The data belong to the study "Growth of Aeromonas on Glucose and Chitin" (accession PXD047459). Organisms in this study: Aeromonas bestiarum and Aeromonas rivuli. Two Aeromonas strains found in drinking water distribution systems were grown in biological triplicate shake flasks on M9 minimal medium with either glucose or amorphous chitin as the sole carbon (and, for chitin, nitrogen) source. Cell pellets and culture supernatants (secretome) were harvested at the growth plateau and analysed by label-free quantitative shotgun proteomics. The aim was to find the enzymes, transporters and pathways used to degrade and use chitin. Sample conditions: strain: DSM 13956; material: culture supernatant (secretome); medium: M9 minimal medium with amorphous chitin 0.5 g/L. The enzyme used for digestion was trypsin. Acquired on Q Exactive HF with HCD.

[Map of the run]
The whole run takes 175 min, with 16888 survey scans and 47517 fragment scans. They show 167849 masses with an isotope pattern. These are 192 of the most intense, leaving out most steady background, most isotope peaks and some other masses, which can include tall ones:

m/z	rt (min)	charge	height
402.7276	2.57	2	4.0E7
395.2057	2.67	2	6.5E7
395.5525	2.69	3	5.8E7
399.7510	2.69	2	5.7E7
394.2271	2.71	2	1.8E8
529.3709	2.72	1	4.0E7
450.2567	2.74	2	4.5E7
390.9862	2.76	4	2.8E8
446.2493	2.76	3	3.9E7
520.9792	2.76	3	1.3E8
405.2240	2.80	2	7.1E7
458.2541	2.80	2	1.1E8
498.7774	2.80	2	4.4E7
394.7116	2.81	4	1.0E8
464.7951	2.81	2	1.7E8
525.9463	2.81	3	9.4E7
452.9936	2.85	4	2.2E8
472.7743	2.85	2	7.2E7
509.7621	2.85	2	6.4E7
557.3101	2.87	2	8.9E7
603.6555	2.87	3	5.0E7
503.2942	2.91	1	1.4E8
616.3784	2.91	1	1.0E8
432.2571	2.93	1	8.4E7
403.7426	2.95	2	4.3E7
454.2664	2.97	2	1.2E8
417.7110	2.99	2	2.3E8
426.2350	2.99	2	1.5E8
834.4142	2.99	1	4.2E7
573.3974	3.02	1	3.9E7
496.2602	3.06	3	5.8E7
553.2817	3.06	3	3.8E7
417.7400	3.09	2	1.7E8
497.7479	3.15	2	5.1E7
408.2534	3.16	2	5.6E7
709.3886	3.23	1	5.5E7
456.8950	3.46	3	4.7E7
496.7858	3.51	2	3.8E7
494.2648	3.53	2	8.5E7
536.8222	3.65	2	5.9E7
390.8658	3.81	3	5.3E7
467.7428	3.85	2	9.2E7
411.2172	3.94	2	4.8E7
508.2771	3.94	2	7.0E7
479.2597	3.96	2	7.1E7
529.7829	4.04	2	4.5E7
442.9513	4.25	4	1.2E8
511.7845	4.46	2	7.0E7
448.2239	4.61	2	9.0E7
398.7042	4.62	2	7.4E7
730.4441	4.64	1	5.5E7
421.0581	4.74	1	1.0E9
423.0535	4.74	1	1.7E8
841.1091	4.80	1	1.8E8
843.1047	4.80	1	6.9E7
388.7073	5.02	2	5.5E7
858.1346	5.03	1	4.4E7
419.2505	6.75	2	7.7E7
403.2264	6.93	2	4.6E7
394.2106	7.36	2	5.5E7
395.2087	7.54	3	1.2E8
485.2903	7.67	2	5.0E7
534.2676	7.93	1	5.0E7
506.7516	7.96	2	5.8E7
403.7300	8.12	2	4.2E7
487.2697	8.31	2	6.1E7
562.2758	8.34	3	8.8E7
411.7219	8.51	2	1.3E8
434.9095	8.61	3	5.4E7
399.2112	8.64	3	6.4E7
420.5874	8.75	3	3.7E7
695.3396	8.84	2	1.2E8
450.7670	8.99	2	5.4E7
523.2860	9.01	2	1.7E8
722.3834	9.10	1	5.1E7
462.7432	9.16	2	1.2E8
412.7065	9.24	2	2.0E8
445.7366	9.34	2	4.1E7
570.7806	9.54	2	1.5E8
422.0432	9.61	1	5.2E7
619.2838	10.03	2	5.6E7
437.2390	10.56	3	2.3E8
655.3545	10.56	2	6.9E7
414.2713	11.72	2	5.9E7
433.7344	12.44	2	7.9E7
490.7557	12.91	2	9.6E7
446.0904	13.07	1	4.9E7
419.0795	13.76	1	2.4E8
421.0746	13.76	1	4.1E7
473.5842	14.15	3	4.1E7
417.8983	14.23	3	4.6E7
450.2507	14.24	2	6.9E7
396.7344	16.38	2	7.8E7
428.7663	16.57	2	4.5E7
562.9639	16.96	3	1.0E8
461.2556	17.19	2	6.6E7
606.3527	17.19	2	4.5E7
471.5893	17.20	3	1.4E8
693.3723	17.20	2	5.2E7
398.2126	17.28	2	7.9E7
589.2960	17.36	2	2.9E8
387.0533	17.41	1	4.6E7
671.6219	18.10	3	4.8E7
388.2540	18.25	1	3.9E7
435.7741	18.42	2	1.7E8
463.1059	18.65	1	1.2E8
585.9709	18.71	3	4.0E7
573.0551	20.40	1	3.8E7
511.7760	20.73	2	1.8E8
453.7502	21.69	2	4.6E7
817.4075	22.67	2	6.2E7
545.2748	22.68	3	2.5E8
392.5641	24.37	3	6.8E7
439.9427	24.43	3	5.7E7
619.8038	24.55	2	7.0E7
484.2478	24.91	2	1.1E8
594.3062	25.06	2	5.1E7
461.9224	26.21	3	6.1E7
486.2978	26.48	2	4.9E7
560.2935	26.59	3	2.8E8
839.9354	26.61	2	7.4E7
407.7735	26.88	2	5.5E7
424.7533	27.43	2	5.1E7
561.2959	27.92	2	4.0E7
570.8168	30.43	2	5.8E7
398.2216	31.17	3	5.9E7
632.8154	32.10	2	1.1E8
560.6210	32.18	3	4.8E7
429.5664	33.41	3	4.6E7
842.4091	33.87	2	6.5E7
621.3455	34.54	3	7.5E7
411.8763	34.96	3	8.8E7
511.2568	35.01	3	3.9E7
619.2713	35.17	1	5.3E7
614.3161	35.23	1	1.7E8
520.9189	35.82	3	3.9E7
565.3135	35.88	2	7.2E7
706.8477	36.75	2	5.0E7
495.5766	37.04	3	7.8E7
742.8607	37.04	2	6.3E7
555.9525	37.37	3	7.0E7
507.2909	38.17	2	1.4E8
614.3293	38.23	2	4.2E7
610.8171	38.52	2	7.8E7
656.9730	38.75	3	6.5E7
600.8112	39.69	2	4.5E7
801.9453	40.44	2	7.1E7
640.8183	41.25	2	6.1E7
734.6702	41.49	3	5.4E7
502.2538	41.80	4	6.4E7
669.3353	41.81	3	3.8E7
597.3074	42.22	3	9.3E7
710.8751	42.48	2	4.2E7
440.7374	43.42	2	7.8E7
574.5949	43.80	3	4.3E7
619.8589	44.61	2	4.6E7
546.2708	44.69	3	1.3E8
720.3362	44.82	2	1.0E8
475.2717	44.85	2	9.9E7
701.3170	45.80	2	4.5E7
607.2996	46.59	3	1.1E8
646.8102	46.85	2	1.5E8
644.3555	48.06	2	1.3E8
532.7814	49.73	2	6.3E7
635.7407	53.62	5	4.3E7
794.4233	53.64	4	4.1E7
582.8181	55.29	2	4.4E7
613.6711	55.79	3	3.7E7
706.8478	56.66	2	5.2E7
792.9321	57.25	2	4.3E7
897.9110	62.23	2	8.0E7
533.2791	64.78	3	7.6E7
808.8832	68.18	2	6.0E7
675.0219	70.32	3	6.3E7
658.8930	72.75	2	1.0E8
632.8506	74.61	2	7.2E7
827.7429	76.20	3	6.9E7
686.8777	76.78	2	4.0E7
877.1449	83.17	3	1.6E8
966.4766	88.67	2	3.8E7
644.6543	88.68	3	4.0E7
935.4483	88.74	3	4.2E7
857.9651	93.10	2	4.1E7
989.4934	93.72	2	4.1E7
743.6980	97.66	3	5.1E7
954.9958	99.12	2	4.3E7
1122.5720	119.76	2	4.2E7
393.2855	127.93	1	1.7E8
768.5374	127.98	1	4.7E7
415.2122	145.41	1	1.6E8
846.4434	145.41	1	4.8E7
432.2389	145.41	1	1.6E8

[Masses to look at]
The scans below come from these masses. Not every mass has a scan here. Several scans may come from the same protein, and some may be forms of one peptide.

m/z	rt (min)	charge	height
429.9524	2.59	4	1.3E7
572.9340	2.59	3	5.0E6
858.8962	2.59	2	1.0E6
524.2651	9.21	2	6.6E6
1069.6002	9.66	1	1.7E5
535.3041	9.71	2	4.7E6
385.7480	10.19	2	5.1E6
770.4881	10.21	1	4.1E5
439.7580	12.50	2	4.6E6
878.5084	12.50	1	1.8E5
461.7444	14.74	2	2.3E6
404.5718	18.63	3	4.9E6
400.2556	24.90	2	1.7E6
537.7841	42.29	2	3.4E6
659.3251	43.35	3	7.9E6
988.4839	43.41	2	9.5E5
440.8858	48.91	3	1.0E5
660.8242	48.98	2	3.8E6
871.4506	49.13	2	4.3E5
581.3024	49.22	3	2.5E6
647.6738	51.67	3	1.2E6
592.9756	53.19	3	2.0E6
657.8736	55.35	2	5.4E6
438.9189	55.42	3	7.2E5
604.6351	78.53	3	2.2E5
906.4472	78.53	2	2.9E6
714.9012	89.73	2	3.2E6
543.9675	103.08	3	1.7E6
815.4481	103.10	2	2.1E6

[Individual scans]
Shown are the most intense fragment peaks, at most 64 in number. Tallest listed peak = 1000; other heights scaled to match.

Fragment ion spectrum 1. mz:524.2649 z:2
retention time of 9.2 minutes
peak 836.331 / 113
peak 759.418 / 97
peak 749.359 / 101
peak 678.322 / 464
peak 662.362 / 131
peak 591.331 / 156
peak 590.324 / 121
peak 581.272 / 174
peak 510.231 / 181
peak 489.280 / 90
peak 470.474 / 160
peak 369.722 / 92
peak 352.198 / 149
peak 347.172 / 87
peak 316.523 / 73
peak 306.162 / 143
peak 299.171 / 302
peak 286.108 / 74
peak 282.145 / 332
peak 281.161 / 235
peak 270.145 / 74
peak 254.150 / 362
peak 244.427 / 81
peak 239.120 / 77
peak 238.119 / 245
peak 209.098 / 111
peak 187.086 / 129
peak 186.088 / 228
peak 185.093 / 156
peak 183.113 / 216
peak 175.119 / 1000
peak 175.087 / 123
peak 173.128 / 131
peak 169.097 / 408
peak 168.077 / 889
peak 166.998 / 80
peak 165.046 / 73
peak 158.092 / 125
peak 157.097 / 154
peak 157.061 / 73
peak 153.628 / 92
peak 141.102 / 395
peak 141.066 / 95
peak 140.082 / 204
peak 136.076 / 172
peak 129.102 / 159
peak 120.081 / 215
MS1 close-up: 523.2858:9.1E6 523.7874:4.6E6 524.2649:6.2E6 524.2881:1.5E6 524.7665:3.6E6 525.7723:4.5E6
Interpretation: QGIAPAYGDR
Estimated probability: 0.99
Lower-ranked matches: n/a
From: Adenylosuccinate synthetase (purA, A0ABT7PWS5, Aeromonas bestiarum)
What each peak is:
- y1, 175.119
- y3, 347.172
- y4, 510.231
- y5, 581.272
- y6, 678.322
- y7, 749.359
- b2, 186.088
- b3, 299.171
- b2-H2O, 168.077
- b3-H2O, 281.161
- b3-NH3, 282.145
- b4-H2O, 352.198
- a2, 158.092
- AP-CO internal, 141.102
- AP internal, 169.097
- immonium Y, 136.076

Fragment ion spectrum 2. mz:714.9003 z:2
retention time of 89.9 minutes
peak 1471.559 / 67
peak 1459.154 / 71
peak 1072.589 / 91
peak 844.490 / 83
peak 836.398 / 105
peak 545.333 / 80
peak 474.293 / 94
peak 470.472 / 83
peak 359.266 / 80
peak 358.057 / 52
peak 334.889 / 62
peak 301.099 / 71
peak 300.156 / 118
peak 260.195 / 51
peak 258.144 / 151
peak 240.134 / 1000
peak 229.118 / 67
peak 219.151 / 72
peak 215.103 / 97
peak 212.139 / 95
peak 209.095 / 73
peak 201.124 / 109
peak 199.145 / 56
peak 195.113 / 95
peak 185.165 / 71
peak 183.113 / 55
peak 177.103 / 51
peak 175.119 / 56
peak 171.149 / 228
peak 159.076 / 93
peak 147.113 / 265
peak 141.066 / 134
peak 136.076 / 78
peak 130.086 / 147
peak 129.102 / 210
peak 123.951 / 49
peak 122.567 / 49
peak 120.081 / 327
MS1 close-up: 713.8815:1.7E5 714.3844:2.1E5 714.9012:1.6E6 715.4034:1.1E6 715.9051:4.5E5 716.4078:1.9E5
Interpretation: GTVVDIDALADVIK
Estimated probability: 0.99
Lower-ranked matches: n/a
From: D-3-phosphoglycerate dehydrogenase (serA, A0AAP4JBT6, Aeromonas bestiarum)
What each peak is:
- y1, 147.113
- y2, 260.195
- y3, 359.266
- y4, 474.293
- y5, 545.333
- y8, 844.490
- y10, 1072.589
- b2, 159.076
- b3, 258.144
- y1-H2O, 129.102
- y1-NH3, 130.086
- b2-H2O, 141.066
- b3-H2O, 240.134
- VV-CO internal, 171.149
- TV-H2O internal, 183.113
- VV internal, 199.145
- TV internal, 201.124
- VD internal, 215.103
- DI internal, 229.118
- IDA internal, 300.156

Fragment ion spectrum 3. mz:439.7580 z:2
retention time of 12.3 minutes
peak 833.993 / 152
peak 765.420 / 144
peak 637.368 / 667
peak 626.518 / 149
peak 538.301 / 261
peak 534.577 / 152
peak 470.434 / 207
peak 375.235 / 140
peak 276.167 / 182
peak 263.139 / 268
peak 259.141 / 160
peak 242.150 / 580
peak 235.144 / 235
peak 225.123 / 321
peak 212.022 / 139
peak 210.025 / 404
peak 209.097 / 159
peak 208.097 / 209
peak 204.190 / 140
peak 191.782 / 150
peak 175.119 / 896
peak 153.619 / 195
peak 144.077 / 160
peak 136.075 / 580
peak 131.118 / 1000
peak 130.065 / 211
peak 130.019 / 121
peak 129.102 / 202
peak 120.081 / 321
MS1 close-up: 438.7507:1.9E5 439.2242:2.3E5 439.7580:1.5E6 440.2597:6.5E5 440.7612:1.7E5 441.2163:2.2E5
Interpretation: IQVYVTR
Estimated probability: 0.99
Lower-ranked matches: n/a
From: Lysine--tRNA ligase (lysS, A0AAP4JCZ7, Aeromonas bestiarum)
What each peak is:
- y1, 175.119
- y2, 276.167
- y3, 375.235
- y4, 538.301
- y5, 637.368
- y6, 765.420
- b2, 242.150
- y2-NH3, 259.141
- b2-NH3, 225.123
- VY-CO internal, 235.144
- VY internal, 263.139
- immonium Y, 136.075

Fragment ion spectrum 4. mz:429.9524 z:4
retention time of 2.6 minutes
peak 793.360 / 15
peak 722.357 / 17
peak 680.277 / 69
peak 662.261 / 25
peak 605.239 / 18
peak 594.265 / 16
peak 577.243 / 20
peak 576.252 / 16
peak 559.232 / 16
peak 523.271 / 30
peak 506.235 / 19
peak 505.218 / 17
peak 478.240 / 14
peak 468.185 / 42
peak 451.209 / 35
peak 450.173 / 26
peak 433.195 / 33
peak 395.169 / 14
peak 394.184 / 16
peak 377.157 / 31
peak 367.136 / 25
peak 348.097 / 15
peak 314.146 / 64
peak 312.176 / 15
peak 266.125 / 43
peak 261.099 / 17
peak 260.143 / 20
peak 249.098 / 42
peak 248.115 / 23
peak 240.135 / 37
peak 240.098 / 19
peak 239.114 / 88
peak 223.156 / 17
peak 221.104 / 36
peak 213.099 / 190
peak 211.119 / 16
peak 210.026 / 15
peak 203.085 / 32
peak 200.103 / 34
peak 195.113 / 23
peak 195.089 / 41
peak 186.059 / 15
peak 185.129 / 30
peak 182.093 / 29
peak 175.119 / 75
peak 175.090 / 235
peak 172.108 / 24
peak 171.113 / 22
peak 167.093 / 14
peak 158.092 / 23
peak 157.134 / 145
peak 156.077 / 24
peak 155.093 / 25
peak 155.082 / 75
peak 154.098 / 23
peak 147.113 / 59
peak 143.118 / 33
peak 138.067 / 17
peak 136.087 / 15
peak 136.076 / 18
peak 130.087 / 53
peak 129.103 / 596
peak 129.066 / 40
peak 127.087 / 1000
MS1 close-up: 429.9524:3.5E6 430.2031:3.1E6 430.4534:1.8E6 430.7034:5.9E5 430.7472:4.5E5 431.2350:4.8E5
Interpretation: AMKEQHQAIGGDHTHG
Estimated probability: 0.90
Lower-ranked matches: n/a
From: Argininosuccinate synthase (argG, A0ABT7Q0L2, Aeromonas bestiarum)
What each peak is:
- y2, 213.099
- y3, 314.146
- y4, 451.209
- y7, 680.277
- y8, 793.360
- b2, 203.085
- y2-H2O, 195.089
- y4-H2O, 433.195
- y6-H2O, 605.239
- y7-H2O, 662.261
- a2, 175.090

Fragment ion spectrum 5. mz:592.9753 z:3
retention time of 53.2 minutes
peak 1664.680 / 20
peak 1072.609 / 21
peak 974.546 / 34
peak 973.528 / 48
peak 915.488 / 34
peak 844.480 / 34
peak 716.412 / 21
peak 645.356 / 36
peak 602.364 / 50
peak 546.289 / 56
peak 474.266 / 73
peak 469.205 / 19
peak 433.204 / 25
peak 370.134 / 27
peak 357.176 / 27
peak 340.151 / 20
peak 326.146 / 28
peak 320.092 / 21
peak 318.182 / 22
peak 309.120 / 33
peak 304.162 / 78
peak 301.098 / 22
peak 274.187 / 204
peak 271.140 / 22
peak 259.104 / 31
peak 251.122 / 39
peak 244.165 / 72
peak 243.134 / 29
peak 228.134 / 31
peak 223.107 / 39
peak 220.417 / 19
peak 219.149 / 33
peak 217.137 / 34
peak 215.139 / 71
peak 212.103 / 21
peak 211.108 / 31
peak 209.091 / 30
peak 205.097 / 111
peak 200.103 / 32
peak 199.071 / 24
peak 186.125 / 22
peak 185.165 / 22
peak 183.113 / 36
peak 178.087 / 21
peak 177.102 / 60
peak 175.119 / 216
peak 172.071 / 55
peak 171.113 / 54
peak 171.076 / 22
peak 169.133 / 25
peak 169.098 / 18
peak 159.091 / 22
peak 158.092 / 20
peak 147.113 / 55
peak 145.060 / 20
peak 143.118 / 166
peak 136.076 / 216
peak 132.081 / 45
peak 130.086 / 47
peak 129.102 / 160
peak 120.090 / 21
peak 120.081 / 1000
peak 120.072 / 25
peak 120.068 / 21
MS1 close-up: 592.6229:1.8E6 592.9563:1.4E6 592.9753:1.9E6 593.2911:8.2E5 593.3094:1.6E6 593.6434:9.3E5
Interpretation: FGIESGNVEELKAEVR
Estimated probability: 0.99
Lower-ranked matches: n/a
From: Trigger factor (tig, A0ABT7PT67, Aeromonas bestiarum)
What each peak is:
- y1, 175.119
- y2, 274.187
- y4, 474.266
- y5, 602.364
- y7, 844.480
- y8, 973.528
- y9, 1072.609
- b2, 205.097
- b3, 318.182
- y1-NH3, 158.092
- a2, 177.102
- GI-CO internal, 143.118
- SG internal, 145.060
- GI internal, 171.113
- GN internal, 172.071
- IE-CO internal, 215.139
- IE internal, 243.134
- SGN internal, 259.104
- GNV internal, 271.140
- immonium F, 120.081
Probable second peptide in the scan: YSDAPNNVAQAVIEER [z=3] - y2 304.162, y3 433.204, y4 546.289, y5 645.356, y8 915.488

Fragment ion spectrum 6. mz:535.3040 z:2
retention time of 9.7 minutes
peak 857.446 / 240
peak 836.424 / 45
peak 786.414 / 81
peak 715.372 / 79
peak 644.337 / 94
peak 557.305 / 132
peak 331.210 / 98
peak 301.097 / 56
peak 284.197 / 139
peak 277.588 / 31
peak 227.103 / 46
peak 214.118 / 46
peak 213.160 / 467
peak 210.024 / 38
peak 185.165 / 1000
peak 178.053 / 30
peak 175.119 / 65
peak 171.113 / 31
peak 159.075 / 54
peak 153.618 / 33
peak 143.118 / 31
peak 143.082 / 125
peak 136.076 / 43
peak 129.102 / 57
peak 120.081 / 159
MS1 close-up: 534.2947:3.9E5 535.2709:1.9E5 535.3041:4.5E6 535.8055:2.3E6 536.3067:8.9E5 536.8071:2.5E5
Interpretation: LVAAASPEVGR
Estimated probability: 0.99
Lower-ranked matches: n/a
From: Copper chaperone PCu(A)C (OB959_14810, A0AAW7HYS5, Aeromonas bestiarum)
What each peak is:
- y1, 175.119
- y3, 331.210
- y5, 557.305
- y6, 644.337
- y7, 715.372
- y8, 786.414
- y9, 857.446
- b2, 213.160
- b3, 284.197
- a2, 185.165
- AA internal, 143.082
- VA-CO internal, 143.118
- AS internal, 159.075
- VA internal, 171.113
- AAA internal, 214.118
- PE internal, 227.103

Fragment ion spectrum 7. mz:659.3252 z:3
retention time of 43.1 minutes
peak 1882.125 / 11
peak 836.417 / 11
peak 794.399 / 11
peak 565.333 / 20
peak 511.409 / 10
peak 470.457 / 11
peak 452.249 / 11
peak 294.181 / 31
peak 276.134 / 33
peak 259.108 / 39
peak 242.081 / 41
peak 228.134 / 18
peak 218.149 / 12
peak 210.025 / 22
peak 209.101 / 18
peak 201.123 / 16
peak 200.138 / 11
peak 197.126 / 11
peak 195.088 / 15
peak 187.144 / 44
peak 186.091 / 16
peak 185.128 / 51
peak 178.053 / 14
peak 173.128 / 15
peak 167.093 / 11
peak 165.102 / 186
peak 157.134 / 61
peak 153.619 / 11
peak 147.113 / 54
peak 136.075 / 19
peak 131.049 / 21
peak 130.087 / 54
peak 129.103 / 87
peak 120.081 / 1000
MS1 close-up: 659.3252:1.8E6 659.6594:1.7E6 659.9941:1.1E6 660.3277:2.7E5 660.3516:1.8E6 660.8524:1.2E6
Interpretation: FQGGNNAGHTVVNDLGTFK
Estimated probability: 0.90
Lower-ranked matches: n/a
From: Adenylosuccinate synthetase (purA, A0ABT7PWS5, Aeromonas bestiarum)
What each peak is:
- y1, 147.113
- y2, 294.181
- y4, 452.249
- y5, 565.333
- y7, 794.399
- b2, 276.134
- y1-H2O, 129.103
- y1-NH3, 130.087
- b2-NH3, 259.108
- GH-CO internal, 167.093
- TV-CO internal, 173.128
- GH internal, 195.088
- TV internal, 201.123
- immonium F, 120.081

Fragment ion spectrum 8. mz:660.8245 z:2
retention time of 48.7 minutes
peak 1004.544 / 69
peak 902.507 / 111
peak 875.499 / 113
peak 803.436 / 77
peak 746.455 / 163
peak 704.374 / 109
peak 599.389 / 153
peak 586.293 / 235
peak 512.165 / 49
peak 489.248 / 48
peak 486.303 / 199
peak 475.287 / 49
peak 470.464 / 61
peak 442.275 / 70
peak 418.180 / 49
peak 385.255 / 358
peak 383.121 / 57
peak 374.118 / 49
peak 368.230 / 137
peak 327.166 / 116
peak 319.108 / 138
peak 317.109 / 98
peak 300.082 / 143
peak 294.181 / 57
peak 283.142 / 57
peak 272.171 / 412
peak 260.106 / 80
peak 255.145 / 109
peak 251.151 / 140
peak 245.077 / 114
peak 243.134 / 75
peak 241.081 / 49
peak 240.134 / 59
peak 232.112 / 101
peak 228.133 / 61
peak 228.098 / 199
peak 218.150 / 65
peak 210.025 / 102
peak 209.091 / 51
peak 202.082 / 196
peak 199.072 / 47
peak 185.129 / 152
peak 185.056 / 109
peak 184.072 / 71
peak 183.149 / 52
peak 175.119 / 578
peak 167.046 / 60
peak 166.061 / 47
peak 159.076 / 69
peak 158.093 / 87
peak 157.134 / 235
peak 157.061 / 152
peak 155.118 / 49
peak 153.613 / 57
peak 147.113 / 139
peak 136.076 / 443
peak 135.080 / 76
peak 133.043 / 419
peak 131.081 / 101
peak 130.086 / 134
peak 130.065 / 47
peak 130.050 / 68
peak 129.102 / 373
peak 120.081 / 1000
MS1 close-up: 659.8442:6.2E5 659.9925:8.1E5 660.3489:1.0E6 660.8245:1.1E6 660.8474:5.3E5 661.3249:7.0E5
Interpretation: SNDEEFLTPLR
Estimated probability: 0.99
Lower-ranked matches: n/a
From: D-3-phosphoglycerate dehydrogenase (serA, A0AAP4JBT6, Aeromonas bestiarum)
What each peak is:
- y1, 175.119
- y3, 385.255
- y4, 486.303
- y5, 599.389
- y6, 746.455
- y7, 875.499
- y8, 1004.544
- b2, 202.082
- b3, 317.109
- y1-NH3, 158.093
- y3-NH3, 368.230
- b2-H2O, 184.072
- b2-NH3, 185.056
- b3-NH3, 300.082
- DEE internal, 374.118
- immonium F, 120.081

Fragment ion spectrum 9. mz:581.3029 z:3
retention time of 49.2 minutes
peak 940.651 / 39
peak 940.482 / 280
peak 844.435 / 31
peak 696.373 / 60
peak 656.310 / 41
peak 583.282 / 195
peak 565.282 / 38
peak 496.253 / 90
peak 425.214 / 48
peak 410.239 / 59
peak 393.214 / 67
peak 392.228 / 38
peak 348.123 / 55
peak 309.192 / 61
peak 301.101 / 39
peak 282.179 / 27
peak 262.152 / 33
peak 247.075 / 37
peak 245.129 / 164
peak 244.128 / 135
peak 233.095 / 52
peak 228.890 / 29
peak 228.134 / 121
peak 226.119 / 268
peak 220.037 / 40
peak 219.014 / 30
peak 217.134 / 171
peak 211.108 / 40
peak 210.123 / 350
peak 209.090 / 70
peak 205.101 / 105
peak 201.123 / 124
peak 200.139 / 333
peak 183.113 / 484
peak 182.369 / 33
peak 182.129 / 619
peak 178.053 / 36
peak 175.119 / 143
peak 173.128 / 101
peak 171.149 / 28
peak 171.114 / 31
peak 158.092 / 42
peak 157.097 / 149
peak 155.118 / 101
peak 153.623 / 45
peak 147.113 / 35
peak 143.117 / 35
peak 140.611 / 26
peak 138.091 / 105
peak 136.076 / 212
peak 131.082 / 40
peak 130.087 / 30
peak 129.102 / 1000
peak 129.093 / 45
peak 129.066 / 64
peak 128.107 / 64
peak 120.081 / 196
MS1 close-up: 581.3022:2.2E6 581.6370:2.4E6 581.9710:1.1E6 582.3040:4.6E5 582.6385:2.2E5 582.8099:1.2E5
Interpretation: QVVTMDKPFLSAYSR
Estimated probability: 0.99
Lower-ranked matches: n/a
From: malate synthase (aceB, A0ABT7PVW6, Aeromonas bestiarum)
What each peak is:
- y1, 175.119
- y2, 262.152
- y3, 425.214
- y4, 496.253
- y5, 583.282
- y6, 696.373
- y8, 940.482
- b2, 228.134
- y1-NH3, 158.092
- y2-NH3, 245.129
- y5-H2O, 565.282
- b2-H2O, 210.123
- b2-NH3, 211.108
- b3-H2O, 309.192
- b4-H2O, 410.239
- b6-H2O, 656.310
- a2, 200.139
- TMD internal, 348.123
- immonium F, 120.081
- immonium Y, 136.076

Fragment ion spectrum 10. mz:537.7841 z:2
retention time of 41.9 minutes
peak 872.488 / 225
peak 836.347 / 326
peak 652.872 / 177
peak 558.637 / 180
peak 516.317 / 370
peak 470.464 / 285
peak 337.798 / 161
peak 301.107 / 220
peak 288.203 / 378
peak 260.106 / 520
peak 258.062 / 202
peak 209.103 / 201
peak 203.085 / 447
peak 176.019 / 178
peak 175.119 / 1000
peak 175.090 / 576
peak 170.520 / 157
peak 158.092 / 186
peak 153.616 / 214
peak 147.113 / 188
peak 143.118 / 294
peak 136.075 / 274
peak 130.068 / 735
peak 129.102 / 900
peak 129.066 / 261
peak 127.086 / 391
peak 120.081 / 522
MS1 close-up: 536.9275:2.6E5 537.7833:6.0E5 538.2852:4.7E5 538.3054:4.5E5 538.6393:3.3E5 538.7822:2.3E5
Interpretation: MAGLADVEIR
Estimated probability: 0.98
Lower-ranked matches: n/a
From: Phosphoheptose isomerase (lpcA, A0AAP4MZI7, Aeromonas bestiarum)
What each peak is:
- y1, 175.119
- y2, 288.203
- y4, 516.317
- y8, 872.488
- b2, 203.085
- b3, 260.106
- y1-NH3, 158.092
- a2, 175.090

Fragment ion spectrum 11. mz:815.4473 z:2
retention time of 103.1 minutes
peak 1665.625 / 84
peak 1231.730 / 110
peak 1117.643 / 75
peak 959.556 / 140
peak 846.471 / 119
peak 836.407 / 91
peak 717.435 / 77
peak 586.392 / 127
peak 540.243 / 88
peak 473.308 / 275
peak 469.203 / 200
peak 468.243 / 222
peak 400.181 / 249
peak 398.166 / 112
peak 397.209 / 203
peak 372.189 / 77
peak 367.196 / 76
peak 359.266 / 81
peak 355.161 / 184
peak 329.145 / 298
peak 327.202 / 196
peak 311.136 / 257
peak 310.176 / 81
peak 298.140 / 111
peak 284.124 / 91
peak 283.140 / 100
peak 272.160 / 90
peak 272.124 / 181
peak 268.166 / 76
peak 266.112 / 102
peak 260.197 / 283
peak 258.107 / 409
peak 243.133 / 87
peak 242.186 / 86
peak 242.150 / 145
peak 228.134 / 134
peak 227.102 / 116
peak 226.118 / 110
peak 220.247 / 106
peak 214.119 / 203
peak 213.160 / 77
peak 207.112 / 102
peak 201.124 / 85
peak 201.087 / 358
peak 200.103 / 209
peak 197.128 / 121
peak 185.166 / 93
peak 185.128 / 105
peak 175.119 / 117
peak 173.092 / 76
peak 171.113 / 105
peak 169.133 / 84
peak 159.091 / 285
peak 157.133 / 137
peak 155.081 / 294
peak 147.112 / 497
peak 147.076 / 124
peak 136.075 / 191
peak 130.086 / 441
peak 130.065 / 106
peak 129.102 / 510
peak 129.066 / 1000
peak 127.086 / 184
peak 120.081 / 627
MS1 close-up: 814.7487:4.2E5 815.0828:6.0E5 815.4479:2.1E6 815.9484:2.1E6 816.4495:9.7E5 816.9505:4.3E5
Interpretation: GAEAALSALEMINVLK
Estimated probability: 0.99
Lower-ranked matches: n/a
From: 6,7-dimethyl-8-ribityllumazine synthase (ribE, A0AAW7HV07, Aeromonas bestiarum)
What each peak is:
- y1, 147.112
- y2, 260.197
- y3, 359.266
- y4, 473.308
- y5, 586.392
- y6, 717.435
- y7, 846.471
- y8, 959.556
- y10, 1117.643
- b2, 129.066
- b3, 258.107
- b4, 329.145
- b5, 400.181
- y1-H2O, 129.102
- y1-NH3, 130.086
- y2-H2O, 242.186
- b4-H2O, 311.136
- a5, 372.189
- AEA internal, 272.124
- ALS internal, 272.160
- INV internal, 327.202

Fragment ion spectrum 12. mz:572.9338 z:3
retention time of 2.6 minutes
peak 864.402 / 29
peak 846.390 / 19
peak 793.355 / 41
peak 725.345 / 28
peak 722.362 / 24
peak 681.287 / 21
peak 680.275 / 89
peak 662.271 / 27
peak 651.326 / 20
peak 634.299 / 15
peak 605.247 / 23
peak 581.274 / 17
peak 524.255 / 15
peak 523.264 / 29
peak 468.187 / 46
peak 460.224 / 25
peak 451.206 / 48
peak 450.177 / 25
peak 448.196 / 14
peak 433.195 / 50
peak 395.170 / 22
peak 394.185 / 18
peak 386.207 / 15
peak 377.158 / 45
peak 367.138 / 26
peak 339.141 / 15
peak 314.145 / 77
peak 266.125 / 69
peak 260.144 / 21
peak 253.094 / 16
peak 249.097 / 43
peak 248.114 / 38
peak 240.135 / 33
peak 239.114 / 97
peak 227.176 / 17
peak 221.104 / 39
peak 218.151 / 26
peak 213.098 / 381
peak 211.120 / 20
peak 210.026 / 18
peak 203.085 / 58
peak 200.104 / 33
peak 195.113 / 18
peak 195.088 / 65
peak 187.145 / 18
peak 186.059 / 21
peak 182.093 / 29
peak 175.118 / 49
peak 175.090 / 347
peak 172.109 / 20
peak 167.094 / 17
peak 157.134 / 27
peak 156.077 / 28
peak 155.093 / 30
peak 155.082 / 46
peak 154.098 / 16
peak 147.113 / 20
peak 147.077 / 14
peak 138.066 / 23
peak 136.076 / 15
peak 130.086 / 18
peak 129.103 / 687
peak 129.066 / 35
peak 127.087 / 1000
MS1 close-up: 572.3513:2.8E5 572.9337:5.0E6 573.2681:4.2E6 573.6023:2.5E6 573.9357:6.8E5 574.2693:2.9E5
Same neutral mass as scan 4, at another charge and at about the same time. The peaks in common include scan 4's b2, y2, y3, y4, y7 and y8.
Interpretation: AMKEQHQAIGGDHTHG
Estimated probability: 0.99
Lower-ranked matches: n/a
From: Argininosuccinate synthase (argG, A0ABT7Q0L2, Aeromonas bestiarum)
What each peak is:
- y2, 213.098
- y3, 314.145
- y4, 451.206
- y7, 680.275
- y8, 793.355
- y9, 864.402
- b2, 203.085
- b4, 460.224
- b6, 725.345
- y2-H2O, 195.088
- y4-H2O, 433.195
- y6-H2O, 605.247
- y7-H2O, 662.271
- y9-H2O, 846.390
- a2, 175.090
- GGDH internal, 367.138
- EQH-H2O internal, 377.158
- KEQ internal, 386.207
- QHQ internal, 394.185
- EQH internal, 395.170
- KEQH internal, 523.264

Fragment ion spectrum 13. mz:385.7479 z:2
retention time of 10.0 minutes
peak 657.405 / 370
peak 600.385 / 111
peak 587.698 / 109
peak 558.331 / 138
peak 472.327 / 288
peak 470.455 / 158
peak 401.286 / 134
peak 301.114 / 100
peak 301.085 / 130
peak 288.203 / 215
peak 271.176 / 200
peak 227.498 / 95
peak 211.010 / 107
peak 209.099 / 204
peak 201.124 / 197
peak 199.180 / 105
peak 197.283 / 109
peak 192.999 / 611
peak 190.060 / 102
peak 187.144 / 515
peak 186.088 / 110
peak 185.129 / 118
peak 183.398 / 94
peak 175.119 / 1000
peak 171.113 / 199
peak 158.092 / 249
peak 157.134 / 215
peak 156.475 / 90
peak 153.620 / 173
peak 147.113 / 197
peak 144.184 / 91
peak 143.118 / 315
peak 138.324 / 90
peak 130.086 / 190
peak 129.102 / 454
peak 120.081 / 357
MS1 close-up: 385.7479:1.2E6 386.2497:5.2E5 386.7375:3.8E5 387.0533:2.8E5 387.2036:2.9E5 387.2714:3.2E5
Interpretation: LGQALIR
Estimated probability: 0.95
Lower-ranked matches: n/a
From: serine-type D-Ala-D-Ala carboxypeptidase (OB935_07255, A0AAP4JBS3, Aeromonas bestiarum)
What each peak is:
- y1, 175.119
- y2, 288.203
- y3, 401.286
- y4, 472.327
- y5, 600.385
- y6, 657.405
- b2, 171.113
- y1-NH3, 158.092
- a2, 143.118
- a3, 271.176

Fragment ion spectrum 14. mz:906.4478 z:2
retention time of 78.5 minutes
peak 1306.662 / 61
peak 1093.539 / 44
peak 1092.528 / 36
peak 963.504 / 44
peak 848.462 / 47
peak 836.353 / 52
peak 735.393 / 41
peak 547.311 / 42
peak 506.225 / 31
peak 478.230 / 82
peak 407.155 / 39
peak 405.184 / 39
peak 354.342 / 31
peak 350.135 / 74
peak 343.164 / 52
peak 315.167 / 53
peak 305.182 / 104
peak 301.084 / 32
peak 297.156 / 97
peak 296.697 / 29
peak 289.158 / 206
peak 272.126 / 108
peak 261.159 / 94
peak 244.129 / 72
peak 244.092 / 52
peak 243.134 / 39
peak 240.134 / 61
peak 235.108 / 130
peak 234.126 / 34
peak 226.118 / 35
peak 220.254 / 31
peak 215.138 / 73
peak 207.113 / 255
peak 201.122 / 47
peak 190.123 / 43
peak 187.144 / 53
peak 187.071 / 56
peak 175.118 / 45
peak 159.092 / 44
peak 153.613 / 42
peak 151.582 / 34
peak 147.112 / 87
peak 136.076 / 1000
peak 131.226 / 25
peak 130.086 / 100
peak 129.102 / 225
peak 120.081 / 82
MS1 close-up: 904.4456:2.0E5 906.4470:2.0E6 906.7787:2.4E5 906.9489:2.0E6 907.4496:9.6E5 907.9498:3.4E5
Interpretation: YADGVTLEDLSTLESAK
Estimated probability: 0.99
Lower-ranked matches: n/a
From: Lysine--tRNA ligase (lysS, A0AAP4JCZ7, Aeromonas bestiarum)
What each peak is:
- y1, 147.112
- y3, 305.182
- y5, 547.311
- y7, 735.393
- y8, 848.462
- y9, 963.504
- y10, 1092.528
- y12, 1306.662
- b2, 235.108
- b3, 350.135
- b4, 407.155
- b5, 506.225
- y1-H2O, 129.102
- y1-NH3, 130.086
- y2-NH3, 201.122
- a2, 207.113
- a5, 478.230
- AD internal, 187.071
- TL-CO internal, 187.144
- TL internal, 215.138
- LE internal, 243.134
- ADG internal, 244.092
- DGV internal, 272.126
- immonium Y, 136.076
- y10 13C, 1093.539

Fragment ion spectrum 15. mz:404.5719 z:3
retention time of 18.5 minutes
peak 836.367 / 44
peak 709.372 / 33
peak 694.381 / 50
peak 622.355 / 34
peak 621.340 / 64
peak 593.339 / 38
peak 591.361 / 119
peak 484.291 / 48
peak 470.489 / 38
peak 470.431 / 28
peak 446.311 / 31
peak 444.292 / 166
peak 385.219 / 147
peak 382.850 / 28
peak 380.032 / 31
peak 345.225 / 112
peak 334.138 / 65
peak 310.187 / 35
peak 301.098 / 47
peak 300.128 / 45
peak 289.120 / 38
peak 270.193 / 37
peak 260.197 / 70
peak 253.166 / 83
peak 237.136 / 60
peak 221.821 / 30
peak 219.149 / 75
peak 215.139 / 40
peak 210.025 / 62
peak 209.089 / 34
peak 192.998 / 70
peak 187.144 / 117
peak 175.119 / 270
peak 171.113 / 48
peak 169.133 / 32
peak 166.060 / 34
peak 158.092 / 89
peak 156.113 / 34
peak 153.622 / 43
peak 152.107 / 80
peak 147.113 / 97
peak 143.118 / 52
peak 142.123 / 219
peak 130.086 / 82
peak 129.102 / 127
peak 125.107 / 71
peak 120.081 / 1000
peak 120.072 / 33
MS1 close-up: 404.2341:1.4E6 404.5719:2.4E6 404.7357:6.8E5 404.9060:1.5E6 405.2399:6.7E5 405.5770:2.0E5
Interpretation: IRDVHFVGLR
Estimated probability: 0.99
Lower-ranked matches: n/a
From: D-3-phosphoglycerate dehydrogenase (serA, A0AAP4JBT6, Aeromonas bestiarum)
What each peak is:
- y1, 175.119
- y3, 345.225
- y4, 444.292
- y5, 591.361
- b2, 270.193
- b3, 385.219
- b4, 484.291
- b5, 621.340
- y1-NH3, 158.092
- b2-NH3, 253.166
- GL-CO internal, 143.118
- GL internal, 171.113
- VH internal, 237.136
- immonium F, 120.081

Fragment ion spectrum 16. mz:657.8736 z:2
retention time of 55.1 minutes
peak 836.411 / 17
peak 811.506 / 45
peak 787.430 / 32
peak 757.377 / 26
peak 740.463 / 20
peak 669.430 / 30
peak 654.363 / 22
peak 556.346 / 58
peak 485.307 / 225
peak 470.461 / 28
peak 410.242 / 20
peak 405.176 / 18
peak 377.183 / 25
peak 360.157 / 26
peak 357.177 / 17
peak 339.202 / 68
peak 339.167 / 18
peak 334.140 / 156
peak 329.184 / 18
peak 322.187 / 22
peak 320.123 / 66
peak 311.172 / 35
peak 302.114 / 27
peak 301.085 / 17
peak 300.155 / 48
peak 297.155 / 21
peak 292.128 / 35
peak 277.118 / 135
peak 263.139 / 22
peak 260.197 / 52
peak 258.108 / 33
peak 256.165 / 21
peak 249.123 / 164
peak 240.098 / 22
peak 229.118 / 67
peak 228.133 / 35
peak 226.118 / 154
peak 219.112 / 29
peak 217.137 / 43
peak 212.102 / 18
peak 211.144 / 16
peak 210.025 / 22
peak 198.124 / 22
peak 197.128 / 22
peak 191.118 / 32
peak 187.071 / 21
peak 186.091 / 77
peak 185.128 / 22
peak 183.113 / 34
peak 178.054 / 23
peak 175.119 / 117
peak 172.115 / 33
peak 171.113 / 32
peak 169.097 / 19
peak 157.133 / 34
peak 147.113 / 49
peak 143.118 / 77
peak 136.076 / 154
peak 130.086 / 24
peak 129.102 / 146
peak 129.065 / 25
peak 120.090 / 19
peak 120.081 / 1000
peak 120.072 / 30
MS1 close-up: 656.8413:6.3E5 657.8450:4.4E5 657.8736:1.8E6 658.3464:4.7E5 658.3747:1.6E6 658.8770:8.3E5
Interpretation: FEGAVAALAPQLK
Estimated probability: 0.99
Lower-ranked matches: n/a
From: Argininosuccinate synthase (argG, A0ABT7Q0L2, Aeromonas bestiarum)
What each peak is:
- y1, 147.113
- y2, 260.197
- y4, 485.307
- y5, 556.346
- y6, 669.430
- y7, 740.463
- y8, 811.506
- b2, 277.118
- b3, 334.140
- b4, 405.176
- y1-H2O, 129.102
- y1-NH3, 130.086
- a2, 249.123
- a4, 377.183
- GA internal, 129.065
- AV-CO internal, 143.118
- AL-CO internal, 157.133
- AP internal, 169.097
- AV internal, 171.113
- AL internal, 185.128
- EG internal, 187.071
- PQ-CO internal, 198.124
- PQ internal, 226.118
- GAV internal, 228.133
- EGA-H2O internal, 240.098
- AAL internal, 256.165
- EGA internal, 258.108
- APQ internal, 297.155
- PQL internal, 339.202
- EGAV internal, 357.177
- LAPQ internal, 410.242
- immonium F, 120.081

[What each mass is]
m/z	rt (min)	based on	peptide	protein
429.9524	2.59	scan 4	AMKEQHQAIGGDHTHG	argG
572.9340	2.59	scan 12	AMKEQHQAIGGDHTHG	argG
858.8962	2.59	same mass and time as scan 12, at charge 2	AMKEQHQAIGGDHTHG	argG
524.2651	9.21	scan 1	QGIAPAYGDR	purA
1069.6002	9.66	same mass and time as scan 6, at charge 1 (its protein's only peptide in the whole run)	LVAAASPEVGR	Copper chaperone PCu(A)C (A0AAW7HYS5) (rests on one peptide)
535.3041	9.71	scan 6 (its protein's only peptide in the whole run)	LVAAASPEVGR	Copper chaperone PCu(A)C (A0AAW7HYS5) (rests on one peptide)
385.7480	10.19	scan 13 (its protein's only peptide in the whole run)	LGQALIR	serine-type D-Ala-D-Ala carboxypeptidase (A0AAP4JBS3) (rests on one peptide)
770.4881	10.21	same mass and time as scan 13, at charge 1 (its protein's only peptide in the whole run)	LGQALIR	serine-type D-Ala-D-Ala carboxypeptidase (A0AAP4JBS3) (rests on one peptide)
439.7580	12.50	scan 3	IQVYVTR	lysS
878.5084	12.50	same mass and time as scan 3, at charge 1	IQVYVTR	lysS
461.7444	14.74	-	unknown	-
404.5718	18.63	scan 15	IRDVHFVGLR	serA
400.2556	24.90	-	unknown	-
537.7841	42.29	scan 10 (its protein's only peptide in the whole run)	MAGLADVEIR	lpcA (rests on one peptide)
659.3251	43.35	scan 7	FQGGNNAGHTVVNDLGTFK	purA
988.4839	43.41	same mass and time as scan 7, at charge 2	FQGGNNAGHTVVNDLGTFK	purA
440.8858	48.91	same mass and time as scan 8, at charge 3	SNDEEFLTPLR	serA
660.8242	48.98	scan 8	SNDEEFLTPLR	serA
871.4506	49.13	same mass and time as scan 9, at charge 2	QVVTMDKPFLSAYSR	aceB
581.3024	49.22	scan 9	QVVTMDKPFLSAYSR	aceB
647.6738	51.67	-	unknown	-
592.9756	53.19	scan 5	FGIESGNVEELKAEVR	tig
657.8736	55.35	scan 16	FEGAVAALAPQLK	argG
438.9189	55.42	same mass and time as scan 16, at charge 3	FEGAVAALAPQLK	argG
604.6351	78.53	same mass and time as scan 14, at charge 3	YADGVTLEDLSTLESAK	lysS
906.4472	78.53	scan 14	YADGVTLEDLSTLESAK	lysS
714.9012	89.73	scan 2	GTVVDIDALADVIK	serA
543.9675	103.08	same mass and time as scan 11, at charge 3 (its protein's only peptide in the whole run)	GAEAALSALEMINVLK	ribE (rests on one peptide)
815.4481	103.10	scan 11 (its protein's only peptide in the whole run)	GAEAALSALEMINVLK	ribE (rests on one peptide)

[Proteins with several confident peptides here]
- Scans 1 and 7: 2 peptides of Adenylosuccinate synthetase (purA, A0ABT7PWS5, Aeromonas bestiarum). These scans cover residues 33-51 and 129-138 of its 418 residues.
- Scans 2, 8 and 15: 3 peptides of D-3-phosphoglycerate dehydrogenase (serA, A0AAP4JBT6, Aeromonas bestiarum). These scans cover residues 52-61, 242-255 and 273-283 of its 410 residues.
- Scans 3 and 14: 2 peptides of Lysine--tRNA ligase (lysS, A0AAP4JCZ7, Aeromonas bestiarum). These scans cover residues 96-102 and 342-358 of its 512 residues.
- Scans 4, 12 and 16: 2 peptides of Argininosuccinate synthase (argG, A0ABT7Q0L2, Aeromonas bestiarum). These scans cover residues 130-142 and 396-411 of its 411 residues.